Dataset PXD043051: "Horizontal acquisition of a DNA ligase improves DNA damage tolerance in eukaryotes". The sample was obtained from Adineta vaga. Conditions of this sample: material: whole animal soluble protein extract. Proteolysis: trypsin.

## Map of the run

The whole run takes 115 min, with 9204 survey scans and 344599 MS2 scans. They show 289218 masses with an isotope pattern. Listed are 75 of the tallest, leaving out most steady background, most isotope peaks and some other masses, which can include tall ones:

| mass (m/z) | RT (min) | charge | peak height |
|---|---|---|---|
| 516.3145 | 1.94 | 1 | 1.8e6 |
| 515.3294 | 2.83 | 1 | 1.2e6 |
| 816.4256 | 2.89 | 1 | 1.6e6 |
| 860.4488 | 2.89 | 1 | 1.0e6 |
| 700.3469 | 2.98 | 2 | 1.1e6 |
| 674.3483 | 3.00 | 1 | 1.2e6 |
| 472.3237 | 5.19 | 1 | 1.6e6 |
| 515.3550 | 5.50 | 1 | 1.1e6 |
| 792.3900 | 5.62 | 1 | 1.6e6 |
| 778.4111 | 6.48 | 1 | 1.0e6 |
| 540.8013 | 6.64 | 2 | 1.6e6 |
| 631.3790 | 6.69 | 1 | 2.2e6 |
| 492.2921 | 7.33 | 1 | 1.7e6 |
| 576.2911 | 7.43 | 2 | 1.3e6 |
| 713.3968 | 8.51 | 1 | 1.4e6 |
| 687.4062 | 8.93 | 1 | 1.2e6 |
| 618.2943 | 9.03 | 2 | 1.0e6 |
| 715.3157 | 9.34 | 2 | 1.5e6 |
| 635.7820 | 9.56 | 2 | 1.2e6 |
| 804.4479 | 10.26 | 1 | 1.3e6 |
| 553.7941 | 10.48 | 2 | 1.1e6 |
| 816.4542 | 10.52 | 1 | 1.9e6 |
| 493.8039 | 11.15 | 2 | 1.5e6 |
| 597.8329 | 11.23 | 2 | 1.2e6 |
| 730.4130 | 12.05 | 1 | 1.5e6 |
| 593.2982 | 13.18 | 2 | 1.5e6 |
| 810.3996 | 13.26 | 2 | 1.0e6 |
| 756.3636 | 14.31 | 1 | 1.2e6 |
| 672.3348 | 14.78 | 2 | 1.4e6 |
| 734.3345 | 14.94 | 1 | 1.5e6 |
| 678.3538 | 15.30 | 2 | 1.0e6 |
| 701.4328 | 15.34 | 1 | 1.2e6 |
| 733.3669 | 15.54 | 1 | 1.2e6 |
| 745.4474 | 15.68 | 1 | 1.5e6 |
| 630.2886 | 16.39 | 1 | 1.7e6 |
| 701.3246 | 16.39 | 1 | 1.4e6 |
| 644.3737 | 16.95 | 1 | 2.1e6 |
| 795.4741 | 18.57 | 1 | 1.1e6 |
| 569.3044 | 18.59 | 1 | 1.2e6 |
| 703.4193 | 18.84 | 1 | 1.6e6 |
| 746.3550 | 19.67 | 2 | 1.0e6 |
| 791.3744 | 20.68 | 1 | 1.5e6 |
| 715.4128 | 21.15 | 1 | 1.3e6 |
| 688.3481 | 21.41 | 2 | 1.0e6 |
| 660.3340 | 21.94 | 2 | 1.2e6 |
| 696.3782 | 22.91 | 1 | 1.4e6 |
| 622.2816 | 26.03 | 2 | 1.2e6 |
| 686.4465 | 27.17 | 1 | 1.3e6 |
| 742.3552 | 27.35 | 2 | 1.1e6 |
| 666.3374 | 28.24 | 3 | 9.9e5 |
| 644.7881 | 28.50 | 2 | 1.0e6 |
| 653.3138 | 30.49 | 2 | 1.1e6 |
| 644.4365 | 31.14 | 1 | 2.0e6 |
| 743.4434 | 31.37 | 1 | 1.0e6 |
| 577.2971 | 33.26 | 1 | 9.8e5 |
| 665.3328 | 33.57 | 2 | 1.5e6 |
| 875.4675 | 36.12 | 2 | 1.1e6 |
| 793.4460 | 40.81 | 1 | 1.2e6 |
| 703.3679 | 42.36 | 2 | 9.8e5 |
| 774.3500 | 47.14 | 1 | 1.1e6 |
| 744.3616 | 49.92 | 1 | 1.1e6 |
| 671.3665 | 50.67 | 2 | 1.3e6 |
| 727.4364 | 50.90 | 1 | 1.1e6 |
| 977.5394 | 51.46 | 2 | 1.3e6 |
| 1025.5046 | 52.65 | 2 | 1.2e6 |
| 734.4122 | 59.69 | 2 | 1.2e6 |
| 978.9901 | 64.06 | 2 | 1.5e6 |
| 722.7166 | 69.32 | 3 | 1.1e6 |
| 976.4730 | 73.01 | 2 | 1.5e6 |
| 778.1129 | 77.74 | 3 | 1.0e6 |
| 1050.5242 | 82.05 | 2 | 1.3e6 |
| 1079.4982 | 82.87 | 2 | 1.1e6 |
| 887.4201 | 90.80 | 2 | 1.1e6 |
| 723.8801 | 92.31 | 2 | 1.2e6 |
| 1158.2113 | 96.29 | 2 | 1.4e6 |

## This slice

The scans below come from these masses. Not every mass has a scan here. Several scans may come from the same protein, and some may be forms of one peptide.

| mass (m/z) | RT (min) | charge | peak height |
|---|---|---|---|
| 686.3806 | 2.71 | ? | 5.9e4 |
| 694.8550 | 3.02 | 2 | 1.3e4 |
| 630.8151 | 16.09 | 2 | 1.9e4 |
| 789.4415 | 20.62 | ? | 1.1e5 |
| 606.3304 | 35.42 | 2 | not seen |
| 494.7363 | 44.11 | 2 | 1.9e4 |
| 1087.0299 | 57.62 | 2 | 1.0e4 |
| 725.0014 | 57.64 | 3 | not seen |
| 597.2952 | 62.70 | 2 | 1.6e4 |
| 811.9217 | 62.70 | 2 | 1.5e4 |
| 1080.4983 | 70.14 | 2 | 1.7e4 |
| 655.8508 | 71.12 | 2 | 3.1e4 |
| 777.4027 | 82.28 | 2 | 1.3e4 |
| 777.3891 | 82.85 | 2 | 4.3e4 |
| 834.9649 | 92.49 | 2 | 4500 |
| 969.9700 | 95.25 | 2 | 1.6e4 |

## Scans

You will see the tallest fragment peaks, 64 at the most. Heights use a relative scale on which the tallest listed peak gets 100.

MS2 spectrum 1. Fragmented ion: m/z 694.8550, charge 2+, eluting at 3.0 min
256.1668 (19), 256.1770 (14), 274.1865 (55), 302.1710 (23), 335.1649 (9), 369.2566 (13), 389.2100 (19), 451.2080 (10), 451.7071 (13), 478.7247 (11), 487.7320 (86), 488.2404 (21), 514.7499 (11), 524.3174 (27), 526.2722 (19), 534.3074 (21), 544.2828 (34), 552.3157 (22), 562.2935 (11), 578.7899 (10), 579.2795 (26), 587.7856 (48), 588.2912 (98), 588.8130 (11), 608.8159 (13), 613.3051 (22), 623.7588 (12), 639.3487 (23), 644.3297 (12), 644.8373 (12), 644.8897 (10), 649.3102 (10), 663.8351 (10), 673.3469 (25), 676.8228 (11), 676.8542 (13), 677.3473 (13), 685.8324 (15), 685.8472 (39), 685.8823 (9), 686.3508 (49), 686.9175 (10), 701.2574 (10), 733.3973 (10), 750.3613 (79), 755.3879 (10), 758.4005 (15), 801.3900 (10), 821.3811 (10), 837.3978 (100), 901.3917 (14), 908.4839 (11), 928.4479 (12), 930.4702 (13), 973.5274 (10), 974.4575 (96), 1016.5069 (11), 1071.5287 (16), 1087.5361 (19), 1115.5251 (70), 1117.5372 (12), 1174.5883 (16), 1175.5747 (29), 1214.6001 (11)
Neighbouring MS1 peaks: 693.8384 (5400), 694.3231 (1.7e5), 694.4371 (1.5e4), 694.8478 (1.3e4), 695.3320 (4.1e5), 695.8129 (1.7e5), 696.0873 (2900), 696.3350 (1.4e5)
Peak assignments:
256.1770 y2-H2O
274.1865 y2
302.1710 b3
389.2100 y3
478.7247 y8-H2O++
487.7320 y8++
524.3174 a5
526.2722 y4
534.3074 b5-H2O
544.2828 y9++
552.3157 b5
578.7899 y10-H2O++
579.2795 y10-NH3++
587.7856 y10++
613.3051 y5
639.3487 b6
644.3297 y11++
644.8373 y11++ isotope
685.8472 prec-H2O++
686.3508 prec-NH3++
750.3613 y6
758.4005 b7-H2O
837.3978 y7
974.4575 y8
1087.5361 y9
1115.5251 b10
1174.5883 y10
1214.6001 b11
Possible sequences:
- TISIHSHSHDVR: 0.99
From: Uncharacterized protein (XAT740_LOCUS37324, A0A815Q6J0, Adineta ricciae)

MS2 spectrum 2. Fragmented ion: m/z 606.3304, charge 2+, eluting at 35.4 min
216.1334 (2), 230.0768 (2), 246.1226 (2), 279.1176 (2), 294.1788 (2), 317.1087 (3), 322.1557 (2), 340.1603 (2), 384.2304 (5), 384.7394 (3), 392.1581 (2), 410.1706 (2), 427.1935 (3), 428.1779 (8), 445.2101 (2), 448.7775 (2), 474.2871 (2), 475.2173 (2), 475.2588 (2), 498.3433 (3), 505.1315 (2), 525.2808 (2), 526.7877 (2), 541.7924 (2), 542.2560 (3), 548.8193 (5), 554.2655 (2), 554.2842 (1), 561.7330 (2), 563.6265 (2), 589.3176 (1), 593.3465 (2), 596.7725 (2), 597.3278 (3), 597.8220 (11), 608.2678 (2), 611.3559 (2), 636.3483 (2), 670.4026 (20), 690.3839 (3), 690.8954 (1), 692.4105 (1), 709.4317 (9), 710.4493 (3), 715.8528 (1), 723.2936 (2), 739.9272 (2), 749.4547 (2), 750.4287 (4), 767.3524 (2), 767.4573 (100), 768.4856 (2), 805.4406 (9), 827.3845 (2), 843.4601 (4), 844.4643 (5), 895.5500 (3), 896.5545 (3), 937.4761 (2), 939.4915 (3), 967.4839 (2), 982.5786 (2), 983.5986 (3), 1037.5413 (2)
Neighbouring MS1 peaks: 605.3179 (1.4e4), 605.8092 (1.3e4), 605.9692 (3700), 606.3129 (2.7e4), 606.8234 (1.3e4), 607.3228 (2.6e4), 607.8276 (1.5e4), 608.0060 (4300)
Peak assignments:
216.1334 internal SK
230.0768 b2
294.1788 internal PPV
317.1087 b3
384.2304 y6++
427.1935 b4-H2O
428.1779 b4-NH3
474.2871 y3
542.2560 b5
548.8193 y9++
593.3465 internal PPVLW
597.3278 prec-H2O++
597.8220 prec-NH3++
670.4026 y5
750.4287 y6-NH3
767.4573 y6
895.5500 y7
982.5786 y8
1037.5413 b9
Possible sequences:
- DNSKPPVLWR: 0.99
From: Uncharacterized protein (XAT740_LOCUS37324, A0A815Q6J0, Adineta ricciae)

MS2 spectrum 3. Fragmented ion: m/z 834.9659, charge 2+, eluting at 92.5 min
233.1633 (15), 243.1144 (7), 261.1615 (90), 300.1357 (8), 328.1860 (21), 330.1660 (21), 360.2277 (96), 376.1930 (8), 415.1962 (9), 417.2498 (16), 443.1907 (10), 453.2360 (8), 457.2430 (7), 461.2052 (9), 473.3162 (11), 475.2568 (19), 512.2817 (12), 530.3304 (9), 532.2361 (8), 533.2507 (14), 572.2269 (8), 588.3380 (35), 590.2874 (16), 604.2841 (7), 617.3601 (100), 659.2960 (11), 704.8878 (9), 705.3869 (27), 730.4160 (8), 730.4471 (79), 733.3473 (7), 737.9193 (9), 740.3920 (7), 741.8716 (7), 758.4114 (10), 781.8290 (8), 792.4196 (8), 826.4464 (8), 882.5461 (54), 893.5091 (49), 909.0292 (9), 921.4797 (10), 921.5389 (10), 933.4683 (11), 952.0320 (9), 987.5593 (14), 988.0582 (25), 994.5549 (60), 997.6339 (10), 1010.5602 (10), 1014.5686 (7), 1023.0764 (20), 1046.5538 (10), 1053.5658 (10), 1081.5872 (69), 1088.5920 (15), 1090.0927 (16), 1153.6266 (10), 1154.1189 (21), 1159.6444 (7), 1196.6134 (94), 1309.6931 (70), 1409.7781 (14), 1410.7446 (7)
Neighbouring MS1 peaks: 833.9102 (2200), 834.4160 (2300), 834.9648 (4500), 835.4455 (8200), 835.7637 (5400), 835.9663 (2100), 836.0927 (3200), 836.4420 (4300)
Peak assignments:
233.1633 a2
261.1615 b2
328.1860 internal VID
360.2277 b3
417.2498 y3
473.3162 b4
475.2568 internal FVID
530.3304 y4
588.3380 b5
617.3601 y5
704.8878 y12++
730.4471 y6
758.4114 b7-H2O
826.4464 prec-NH3++
893.5091 y7
921.4797 b8-H2O
994.5549 y8
1081.5872 y9
1196.6134 y10
1309.6931 y11
Possible sequences:
- LFVIDSTYLSIIER: 0.99
From: Uncharacterized protein (XAT740_LOCUS37324, A0A815Q6J0, Adineta ricciae)

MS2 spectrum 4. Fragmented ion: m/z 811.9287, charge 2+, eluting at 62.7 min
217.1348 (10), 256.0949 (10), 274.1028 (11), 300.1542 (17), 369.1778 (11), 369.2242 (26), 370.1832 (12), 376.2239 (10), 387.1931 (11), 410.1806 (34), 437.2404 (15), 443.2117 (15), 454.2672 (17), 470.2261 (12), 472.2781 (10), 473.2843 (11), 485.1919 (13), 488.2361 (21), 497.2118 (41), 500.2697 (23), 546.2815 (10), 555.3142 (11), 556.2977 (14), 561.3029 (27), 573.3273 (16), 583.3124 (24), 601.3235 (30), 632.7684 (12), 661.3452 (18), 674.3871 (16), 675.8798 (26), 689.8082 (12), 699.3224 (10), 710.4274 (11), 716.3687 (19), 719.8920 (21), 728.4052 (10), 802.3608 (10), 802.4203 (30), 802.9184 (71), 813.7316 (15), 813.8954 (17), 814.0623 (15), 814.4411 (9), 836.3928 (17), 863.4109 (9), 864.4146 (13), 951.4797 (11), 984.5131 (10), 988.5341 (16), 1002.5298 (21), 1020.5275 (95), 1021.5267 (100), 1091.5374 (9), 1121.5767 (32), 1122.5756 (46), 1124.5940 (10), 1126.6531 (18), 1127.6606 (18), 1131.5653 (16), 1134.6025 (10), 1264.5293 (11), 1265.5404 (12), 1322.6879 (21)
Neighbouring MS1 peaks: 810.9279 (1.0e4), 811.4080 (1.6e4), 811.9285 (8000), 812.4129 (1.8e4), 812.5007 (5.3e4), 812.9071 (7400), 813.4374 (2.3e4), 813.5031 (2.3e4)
Peak assignments:
256.0949 b3-NH3
410.1806 b4
497.2118 b5
555.3142 y9-NH3++
561.3029 y4
674.3871 y5
675.8798 y11++
802.9184 prec-H2O++
836.3928 b8
1126.6531 y9
1127.6606 y9 isotope
Possible sequences:
- NASHSPELILWLDK: 0.35
- NASHSPELIIWLDK: 0.35
From: Uncharacterized protein (XAT740_LOCUS37324, A0A815Q6J0, Adineta ricciae), if the peptide is right

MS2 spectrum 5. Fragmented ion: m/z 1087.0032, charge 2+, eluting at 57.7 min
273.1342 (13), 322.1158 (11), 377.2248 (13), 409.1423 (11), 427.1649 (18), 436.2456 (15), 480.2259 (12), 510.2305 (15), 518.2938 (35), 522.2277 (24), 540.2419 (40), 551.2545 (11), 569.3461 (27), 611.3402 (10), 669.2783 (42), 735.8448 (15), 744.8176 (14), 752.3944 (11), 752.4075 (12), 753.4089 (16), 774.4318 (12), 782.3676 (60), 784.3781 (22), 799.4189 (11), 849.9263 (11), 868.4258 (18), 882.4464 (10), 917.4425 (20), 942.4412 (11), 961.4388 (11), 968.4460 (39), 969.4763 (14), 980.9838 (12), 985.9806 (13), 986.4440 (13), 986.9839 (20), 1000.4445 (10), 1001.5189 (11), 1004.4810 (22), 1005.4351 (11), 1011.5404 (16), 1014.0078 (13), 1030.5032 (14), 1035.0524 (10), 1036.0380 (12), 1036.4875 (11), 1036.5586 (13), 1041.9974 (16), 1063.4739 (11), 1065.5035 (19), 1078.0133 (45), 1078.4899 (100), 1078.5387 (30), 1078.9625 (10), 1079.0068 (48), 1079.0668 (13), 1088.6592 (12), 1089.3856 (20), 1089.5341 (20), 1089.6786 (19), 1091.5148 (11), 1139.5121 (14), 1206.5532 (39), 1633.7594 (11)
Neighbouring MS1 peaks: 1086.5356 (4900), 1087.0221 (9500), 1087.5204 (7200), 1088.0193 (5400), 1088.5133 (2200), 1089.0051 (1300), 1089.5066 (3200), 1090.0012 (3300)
Peak assignments:
322.1158 b3-H2O
409.1423 b4-H2O
518.2938 y4
522.2277 b5-H2O
540.2419 b5
669.2783 b6
752.3944 y6
782.3676 b7
917.4425 y15++
968.4460 b8
985.9806 y16++
1004.4810 y8
1078.4899 prec-NH3++
1091.5148 y9
1633.7594 y13
Possible sequences:
- SDHSIELWNSHDSFTLER: 0.99
From: Uncharacterized protein (XAT740_LOCUS37324, A0A815Q6J0, Adineta ricciae)

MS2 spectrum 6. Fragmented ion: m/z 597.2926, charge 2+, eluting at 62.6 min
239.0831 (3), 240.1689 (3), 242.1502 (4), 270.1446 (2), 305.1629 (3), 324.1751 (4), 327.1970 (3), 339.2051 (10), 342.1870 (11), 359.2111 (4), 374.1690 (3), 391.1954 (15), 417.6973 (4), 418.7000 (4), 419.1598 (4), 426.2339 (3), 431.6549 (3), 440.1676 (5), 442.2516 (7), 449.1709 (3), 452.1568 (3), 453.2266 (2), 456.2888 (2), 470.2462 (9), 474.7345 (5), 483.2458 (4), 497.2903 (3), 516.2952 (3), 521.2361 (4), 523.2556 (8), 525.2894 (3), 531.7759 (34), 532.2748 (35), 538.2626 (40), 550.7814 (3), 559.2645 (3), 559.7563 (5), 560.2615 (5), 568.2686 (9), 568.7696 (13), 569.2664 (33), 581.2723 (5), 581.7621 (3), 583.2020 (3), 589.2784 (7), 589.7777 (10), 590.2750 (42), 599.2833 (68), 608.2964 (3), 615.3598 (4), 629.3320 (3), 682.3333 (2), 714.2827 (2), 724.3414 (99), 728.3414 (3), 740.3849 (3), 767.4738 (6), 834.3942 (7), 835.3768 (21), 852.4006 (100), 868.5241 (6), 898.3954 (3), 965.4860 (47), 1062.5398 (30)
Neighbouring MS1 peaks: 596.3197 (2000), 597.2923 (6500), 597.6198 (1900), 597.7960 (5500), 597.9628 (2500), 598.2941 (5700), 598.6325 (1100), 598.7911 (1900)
Peak assignments:
242.1502 internal LQ
324.1751 b3-H2O
339.2051 internal PLQ
342.1870 b3
374.1690 y3-NH3
391.1954 y3
417.6973 y6-H2O++
442.2516 a4
470.2462 b4
474.7345 y7-NH3++
483.2458 y7++
521.2361 y4-NH3
523.2556 y8-NH3++
531.7759 y8++
532.2748 y8++ isotope
538.2626 y4
724.3414 y5
834.3942 y6-H2O
835.3768 y6-NH3
852.4006 y6
965.4860 y7
1062.5398 y8
Possible sequences:
- MPLQWFSER: 0.99
From: Uncharacterized protein (XAT740_LOCUS37324, A0A815Q6J0, Adineta ricciae)

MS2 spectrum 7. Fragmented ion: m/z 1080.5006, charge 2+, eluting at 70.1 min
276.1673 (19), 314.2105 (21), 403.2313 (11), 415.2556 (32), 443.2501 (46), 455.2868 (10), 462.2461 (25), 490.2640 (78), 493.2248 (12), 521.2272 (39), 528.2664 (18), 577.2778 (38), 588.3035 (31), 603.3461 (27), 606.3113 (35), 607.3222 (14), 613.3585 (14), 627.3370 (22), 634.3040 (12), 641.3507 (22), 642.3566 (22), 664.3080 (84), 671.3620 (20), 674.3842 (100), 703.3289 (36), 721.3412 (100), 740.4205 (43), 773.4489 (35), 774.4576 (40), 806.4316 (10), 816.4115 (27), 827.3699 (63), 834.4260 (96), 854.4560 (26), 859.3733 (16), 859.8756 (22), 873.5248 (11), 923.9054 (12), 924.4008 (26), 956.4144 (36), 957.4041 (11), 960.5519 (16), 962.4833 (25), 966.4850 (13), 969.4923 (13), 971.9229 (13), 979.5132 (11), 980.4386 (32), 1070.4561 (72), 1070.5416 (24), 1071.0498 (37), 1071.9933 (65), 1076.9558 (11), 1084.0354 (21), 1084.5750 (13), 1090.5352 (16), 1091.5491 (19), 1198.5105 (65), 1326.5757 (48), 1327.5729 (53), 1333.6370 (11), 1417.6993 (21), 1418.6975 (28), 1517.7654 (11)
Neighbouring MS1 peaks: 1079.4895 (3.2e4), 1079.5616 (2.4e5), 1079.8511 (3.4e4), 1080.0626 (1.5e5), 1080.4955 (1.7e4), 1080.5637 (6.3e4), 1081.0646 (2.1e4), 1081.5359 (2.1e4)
Peak assignments:
276.1673 y2
314.2105 b3
415.2556 a4
443.2501 b4
462.2461 y3
521.2272 internal IEYD
577.2778 y4
588.3035 b5-H2O
606.3113 b5
664.3080 y5
703.3289 b6-H2O
721.3412 b6
806.4316 a7
816.4115 b7-H2O
827.3699 y6
834.4260 b7
859.3733 y13++
859.8756 y13++ isotope
923.9054 y14++
924.4008 y14++ isotope
956.4144 y7
962.4833 b8
971.9229 y15-NH3++
980.4386 y15++
1070.4561 y8
1071.9933 prec-NH3++
1090.5352 b9
1198.5105 y9
1326.5757 y10
1327.5729 y10 isotope
1333.6370 b11
Possible sequences:
- SLIEYDIQQNEYSDWTR: 0.99
From: a variant or close relative of Uncharacterized protein (XAT740_LOCUS37324, A0A815Q6J0, Adineta ricciae)
Looks chimeric with: LIIDDAVNDDNSVVALSQQK (2+), giving y3 403.2313, b4 455.2868, y4 490.2640, y5 603.3461, b6 641.3507, y6 674.3842, b7 740.4205, y7 773.4489, b9 969.4923, y13 1417.6993

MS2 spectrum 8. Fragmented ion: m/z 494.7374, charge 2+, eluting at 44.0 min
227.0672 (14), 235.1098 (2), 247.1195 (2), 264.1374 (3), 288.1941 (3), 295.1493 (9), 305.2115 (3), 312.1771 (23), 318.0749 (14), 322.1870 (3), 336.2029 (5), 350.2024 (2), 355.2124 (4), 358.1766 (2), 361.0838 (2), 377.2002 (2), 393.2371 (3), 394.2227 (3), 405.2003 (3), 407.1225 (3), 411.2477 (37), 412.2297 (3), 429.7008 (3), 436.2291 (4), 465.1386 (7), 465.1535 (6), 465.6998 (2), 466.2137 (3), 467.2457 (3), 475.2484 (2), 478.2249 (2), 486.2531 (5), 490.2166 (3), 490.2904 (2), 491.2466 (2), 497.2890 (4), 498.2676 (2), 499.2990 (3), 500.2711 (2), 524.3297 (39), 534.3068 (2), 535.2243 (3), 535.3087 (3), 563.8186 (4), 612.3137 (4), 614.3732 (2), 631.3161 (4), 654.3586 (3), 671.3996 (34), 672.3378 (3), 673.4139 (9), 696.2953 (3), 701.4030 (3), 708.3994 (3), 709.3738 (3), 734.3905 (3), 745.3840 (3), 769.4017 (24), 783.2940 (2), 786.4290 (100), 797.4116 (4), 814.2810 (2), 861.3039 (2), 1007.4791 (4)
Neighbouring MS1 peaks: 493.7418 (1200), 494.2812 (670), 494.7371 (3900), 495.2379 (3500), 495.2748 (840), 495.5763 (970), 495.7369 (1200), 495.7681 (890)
Peak assignments:
295.1493 y2-NH3
312.1771 y2
318.0749 b2
336.2029 y5++
393.2371 y3-H2O
394.2227 y3-NH3
411.2477 y3
465.1386 b3
497.2890 internal FLVH
524.3297 y4
671.3996 y5
769.4017 y6-NH3
786.4290 y6
Possible sequences:
- [Acetyl]-C[Carbamidomethyl]DFLVHR: 0.99
From: Uncharacterized protein (XAT740_LOCUS37324, A0A815Q6J0, Adineta ricciae)

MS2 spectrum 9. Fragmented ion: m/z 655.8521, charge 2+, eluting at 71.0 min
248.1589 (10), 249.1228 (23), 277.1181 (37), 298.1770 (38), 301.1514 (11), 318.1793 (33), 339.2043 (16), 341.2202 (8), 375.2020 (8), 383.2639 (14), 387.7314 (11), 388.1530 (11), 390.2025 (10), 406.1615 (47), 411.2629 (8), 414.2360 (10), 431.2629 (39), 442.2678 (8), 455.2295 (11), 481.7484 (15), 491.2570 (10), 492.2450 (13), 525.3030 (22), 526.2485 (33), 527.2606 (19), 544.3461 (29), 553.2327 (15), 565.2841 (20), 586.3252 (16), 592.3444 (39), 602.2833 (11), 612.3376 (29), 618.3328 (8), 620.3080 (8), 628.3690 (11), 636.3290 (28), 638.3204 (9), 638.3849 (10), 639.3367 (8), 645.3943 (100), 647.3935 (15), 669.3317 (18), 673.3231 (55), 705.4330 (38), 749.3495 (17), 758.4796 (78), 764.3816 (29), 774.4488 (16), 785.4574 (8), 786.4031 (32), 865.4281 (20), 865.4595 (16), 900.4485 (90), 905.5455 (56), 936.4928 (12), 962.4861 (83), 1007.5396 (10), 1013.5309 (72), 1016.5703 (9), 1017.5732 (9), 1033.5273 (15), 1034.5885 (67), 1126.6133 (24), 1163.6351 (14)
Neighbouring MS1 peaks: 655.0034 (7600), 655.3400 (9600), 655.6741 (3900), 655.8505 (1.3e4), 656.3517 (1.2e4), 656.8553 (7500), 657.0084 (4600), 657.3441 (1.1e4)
Peak assignments:
248.1589 y2
298.1770 b3
341.2202 internal IIN
375.2020 internal NLF
383.2639 a4
411.2629 b4
525.3030 b5
526.2485 y4
612.3376 y10++
638.3849 b6
673.3231 y5
785.4574 b7
786.4031 y6
900.4485 y7
1013.5309 y8
1126.6133 y9
Possible sequences:
- SPIINLFYDTK: 0.99
From: Uncharacterized protein (XAT740_LOCUS37324, A0A815Q6J0, Adineta ricciae)

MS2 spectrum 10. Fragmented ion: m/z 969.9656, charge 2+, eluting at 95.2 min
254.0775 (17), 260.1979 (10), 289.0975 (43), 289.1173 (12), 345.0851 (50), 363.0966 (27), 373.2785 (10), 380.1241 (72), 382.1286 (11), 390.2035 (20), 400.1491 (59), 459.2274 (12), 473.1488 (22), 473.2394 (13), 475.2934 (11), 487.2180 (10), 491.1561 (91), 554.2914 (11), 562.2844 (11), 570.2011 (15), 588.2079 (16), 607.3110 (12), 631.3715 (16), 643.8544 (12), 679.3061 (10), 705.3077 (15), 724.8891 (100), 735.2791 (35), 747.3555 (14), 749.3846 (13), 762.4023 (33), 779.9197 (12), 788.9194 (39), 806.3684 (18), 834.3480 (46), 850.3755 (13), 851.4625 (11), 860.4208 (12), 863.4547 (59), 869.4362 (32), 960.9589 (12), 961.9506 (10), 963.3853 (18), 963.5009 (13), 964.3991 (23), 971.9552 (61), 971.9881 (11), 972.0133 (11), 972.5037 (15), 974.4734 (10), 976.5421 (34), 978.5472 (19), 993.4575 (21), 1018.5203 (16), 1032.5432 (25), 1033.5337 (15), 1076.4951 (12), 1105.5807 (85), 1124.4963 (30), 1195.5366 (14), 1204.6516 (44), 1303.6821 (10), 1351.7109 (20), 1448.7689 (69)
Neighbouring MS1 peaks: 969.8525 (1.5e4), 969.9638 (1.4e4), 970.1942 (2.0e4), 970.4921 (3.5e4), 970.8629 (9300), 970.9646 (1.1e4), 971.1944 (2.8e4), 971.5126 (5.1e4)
Peak assignments: nothing assigned
Possible sequences: no peptide assigned

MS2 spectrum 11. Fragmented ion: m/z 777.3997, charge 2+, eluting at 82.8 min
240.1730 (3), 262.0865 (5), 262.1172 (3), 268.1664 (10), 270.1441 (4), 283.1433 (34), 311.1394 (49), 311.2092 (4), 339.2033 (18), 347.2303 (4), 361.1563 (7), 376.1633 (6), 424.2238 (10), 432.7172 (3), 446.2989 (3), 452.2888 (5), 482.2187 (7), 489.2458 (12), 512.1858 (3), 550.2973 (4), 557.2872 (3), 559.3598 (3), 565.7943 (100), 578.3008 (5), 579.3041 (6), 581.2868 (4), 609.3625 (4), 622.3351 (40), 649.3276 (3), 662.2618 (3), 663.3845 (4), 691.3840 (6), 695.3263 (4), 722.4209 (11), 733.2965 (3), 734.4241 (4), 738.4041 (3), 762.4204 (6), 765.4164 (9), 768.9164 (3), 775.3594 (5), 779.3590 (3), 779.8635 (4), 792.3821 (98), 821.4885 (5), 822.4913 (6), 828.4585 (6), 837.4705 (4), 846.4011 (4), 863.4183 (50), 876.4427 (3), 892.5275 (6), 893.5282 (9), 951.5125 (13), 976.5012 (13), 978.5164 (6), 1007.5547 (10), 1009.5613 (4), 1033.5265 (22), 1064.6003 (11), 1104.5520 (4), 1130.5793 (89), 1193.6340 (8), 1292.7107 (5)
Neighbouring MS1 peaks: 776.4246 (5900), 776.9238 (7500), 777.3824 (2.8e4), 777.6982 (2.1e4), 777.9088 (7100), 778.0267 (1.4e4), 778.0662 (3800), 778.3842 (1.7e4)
Peak assignments:
262.0865 b2
361.1563 b3
559.3598 y5
662.2618 b5
722.4209 y6
733.2965 b6
821.4885 y7
822.4913 y7 isotope
892.5275 y8
1007.5547 y9
1193.6340 y10
1292.7107 y11
Possible sequences:
- TC[Carbamidomethyl]VWDAVYGTLIR: 0.90
From: Uncharacterized protein (XAT740_LOCUS37324, A0A815Q6J0, Adineta ricciae)
Looks chimeric with: NFNLINVEYVLSK (2+), giving b2 262.1172, y3 347.2303, b3 376.1633, y4 446.2989, b4 489.2458, y5 609.3625, y6 738.4041, y7 837.4705, y8 951.5125, y9 1064.6003

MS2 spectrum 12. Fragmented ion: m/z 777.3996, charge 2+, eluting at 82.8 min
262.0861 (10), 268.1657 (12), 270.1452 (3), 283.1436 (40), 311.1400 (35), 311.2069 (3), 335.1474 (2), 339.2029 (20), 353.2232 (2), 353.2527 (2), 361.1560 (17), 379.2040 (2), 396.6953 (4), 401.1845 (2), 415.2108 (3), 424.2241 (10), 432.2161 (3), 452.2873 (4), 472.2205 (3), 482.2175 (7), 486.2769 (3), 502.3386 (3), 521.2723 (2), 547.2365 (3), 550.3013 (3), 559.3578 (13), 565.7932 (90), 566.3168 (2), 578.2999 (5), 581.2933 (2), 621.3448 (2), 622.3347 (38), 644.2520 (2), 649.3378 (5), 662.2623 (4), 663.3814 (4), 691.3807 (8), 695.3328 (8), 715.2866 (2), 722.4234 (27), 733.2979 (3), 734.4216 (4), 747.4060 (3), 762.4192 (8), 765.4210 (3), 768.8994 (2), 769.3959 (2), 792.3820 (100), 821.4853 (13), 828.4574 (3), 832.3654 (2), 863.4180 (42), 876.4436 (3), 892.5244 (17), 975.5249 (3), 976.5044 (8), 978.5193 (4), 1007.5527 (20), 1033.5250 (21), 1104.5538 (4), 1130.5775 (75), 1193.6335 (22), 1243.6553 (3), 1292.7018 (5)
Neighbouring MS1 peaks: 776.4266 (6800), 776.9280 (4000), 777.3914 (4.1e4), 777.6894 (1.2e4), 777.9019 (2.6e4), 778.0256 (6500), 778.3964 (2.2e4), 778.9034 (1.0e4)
Same precursor as scan 11 and at about the same time. Recurring here: scan 11's b6, y5, y6, y7, y8, y9, y10 and y11.
Peak assignments:
262.0861 b2
361.1560 b3
401.1845 internal VWD
472.2205 internal VWDA
502.3386 y4
547.2365 b4
559.3578 y5
644.2520 b5-H2O
662.2623 b5
715.2866 b6-H2O
722.4234 y6
733.2979 b6
821.4853 y7
832.3654 b7
892.5244 y8
1007.5527 y9
1193.6335 y10
1292.7018 y11
Possible sequences:
- TC[Carbamidomethyl]VWDAVYGTLIR: 0.99
From: Uncharacterized protein (XAT740_LOCUS37324, A0A815Q6J0, Adineta ricciae)

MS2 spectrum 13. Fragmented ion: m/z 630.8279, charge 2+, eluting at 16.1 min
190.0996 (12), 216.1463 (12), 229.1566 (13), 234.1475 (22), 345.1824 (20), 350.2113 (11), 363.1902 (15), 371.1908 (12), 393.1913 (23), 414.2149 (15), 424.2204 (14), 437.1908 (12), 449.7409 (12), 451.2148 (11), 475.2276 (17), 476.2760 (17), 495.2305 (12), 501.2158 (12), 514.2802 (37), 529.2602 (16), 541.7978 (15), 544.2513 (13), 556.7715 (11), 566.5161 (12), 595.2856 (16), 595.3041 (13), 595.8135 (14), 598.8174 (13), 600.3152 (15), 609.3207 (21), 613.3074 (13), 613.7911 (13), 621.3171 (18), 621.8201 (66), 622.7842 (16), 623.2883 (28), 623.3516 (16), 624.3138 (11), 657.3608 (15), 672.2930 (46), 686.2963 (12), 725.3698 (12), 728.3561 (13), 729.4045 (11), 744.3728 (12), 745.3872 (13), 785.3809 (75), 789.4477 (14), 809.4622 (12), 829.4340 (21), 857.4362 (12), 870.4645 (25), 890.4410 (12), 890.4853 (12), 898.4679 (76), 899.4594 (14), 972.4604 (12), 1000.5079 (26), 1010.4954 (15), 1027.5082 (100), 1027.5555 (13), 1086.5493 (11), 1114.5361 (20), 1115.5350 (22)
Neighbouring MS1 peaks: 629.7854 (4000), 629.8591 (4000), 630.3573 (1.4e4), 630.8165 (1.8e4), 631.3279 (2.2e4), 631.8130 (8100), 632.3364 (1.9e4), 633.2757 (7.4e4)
Peak assignments:
234.1475 y2
345.1824 y3-H2O
363.1902 y3
393.1913 b6++
414.2149 b3
424.2204 y7++
449.7409 b7++
476.2760 y4
621.8201 prec-H2O++
672.2930 b5
785.3809 b6
829.4340 y7-H2O
898.4679 b7
1010.4954 b8-NH3
1027.5082 b8
1086.5493 a9
1114.5361 b9
1115.5350 b9 isotope
Possible sequences:
- QREEELLESK: 0.95
From: Autophagy-related protein 16 domain-containing protein (EDS130_LOCUS272, A0A813MJQ9, Adineta ricciae)

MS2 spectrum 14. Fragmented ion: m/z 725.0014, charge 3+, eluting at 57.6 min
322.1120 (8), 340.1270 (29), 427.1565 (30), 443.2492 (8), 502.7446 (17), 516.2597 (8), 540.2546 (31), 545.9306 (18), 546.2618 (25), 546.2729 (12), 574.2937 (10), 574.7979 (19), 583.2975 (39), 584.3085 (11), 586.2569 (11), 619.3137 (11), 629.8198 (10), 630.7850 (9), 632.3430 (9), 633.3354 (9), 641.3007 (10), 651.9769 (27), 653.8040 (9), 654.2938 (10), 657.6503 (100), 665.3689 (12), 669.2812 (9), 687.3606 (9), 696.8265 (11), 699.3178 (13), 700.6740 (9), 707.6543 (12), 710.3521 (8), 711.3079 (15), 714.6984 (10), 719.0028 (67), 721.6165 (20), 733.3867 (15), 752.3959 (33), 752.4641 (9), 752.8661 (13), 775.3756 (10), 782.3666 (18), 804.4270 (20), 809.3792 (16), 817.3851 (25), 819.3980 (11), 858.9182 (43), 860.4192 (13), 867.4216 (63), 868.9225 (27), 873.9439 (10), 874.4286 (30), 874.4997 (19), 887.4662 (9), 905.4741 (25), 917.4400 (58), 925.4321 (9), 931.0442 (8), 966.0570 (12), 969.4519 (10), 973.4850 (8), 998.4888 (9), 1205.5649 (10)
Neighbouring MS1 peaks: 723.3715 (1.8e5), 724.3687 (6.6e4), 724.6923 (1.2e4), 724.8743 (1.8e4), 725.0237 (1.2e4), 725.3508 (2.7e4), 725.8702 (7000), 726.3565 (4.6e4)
The same neutral mass as scan 5, at another charge and at about the same time. Recurring here: scan 5's b6, b7, y6 and y15++.
Peak assignments:
322.1120 b3-H2O
340.1270 b3
427.1565 b4
443.2492 internal SIEL
502.7446 y8++
546.2618 y9++
653.8040 b11++
657.6503 y16+++
665.3689 y5
669.2812 b6
711.3079 b12++
719.0028 prec-H2O+++
752.3959 y6
752.8661 y12++
782.3666 b7
817.3851 y13++
867.4216 y7
917.4400 y15++
1205.5649 y10
Possible sequences:
- SDHSIELWNSHDSFTLER: 0.99
From: Uncharacterized protein (XAT740_LOCUS37324, A0A815Q6J0, Adineta ricciae)
Looks chimeric with: GKAEAHFEIHHYAGSVPYTATGWLEK (4+), giving y5 632.3430, y6 733.3867, y7 804.4270, y8 905.4741

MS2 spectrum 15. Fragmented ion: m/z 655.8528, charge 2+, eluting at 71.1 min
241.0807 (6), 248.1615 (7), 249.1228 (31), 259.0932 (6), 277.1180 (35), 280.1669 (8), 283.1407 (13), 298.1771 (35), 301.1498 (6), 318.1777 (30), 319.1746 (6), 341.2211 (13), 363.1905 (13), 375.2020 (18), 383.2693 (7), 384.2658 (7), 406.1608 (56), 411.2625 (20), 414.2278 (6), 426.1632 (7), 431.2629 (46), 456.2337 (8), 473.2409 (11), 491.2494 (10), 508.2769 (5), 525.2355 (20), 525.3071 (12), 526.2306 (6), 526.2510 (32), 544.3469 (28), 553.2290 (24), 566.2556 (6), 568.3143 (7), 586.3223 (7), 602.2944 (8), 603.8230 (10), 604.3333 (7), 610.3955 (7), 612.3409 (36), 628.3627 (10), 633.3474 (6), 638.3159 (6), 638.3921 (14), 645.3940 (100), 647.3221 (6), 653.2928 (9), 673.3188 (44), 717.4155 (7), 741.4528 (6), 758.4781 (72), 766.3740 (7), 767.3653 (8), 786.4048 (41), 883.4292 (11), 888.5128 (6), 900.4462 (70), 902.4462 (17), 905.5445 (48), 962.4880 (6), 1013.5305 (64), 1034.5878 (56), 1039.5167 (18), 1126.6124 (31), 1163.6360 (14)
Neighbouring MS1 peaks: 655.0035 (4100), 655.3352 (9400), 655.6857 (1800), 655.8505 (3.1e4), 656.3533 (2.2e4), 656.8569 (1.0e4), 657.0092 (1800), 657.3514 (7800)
The same precursor as scan 9 and at about the same time. Shared peaks include that scan's y2, y4, y5, y6, y7, y8, y9 and y10++.
Peak assignments:
248.1615 y2
280.1669 b3-H2O
298.1771 b3
341.2211 internal IIN
363.1905 y3
375.2020 internal NLF
383.2693 a4
411.2625 b4
508.2769 b5-NH3
525.3071 b5
526.2510 y4
603.8230 y10-NH3++
610.3955 a6
612.3409 y10++
638.3921 b6
673.3188 y5
786.4048 y6
883.4292 y7-NH3
900.4462 y7
1013.5305 y8
1126.6124 y9
Possible sequences:
- SPIINLFYDTK: 0.99
From: Uncharacterized protein (XAT740_LOCUS37324, A0A815Q6J0, Adineta ricciae)

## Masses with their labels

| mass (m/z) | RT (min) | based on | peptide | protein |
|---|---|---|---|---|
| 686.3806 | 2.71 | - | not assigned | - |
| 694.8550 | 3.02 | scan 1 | TISIHSHSHDVR | Uncharacterized protein (A0A815Q6J0) |
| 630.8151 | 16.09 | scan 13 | QREEELLESK | Autophagy-related protein 16 domain-containing protein (A0A813MJQ9) |
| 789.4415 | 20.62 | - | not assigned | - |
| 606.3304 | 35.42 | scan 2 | DNSKPPVLWR | Uncharacterized protein (A0A815Q6J0) |
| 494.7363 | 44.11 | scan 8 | [Acetyl]-C[Carbamidomethyl]DFLVHR | Uncharacterized protein (A0A815Q6J0) |
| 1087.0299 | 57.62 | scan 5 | SDHSIELWNSHDSFTLER | Uncharacterized protein (A0A815Q6J0) |
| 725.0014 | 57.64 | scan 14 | SDHSIELWNSHDSFTLER | Uncharacterized protein (A0A815Q6J0) |
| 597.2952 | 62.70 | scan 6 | MPLQWFSER | Uncharacterized protein (A0A815Q6J0) |
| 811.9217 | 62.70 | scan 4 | NASHSPELILWLDK (only a guess) | Uncharacterized protein (A0A815Q6J0), if the peptide is right |
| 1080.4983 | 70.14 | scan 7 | SLIEYDIQQNEYSDWTR | a variant or close relative of Uncharacterized protein (A0A815Q6J0) |
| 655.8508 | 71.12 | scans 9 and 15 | SPIINLFYDTK | Uncharacterized protein (A0A815Q6J0) |
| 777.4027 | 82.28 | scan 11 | TC[Carbamidomethyl]VWDAVYGTLIR | Uncharacterized protein (A0A815Q6J0) |
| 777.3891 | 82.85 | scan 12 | TC[Carbamidomethyl]VWDAVYGTLIR | Uncharacterized protein (A0A815Q6J0) |
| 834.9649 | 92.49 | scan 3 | LFVIDSTYLSIIER | Uncharacterized protein (A0A815Q6J0) |
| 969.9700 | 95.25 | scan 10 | not assigned | - |

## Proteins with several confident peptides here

- Scans 1, 2, 3, 5, 6, 7, 8, 9, 11, 12, 14 and 15: 9 peptides of Uncharacterized protein (XAT740_LOCUS37324, A0A815Q6J0, Adineta ricciae) or of its close relatives. Scan 4 may belong here too.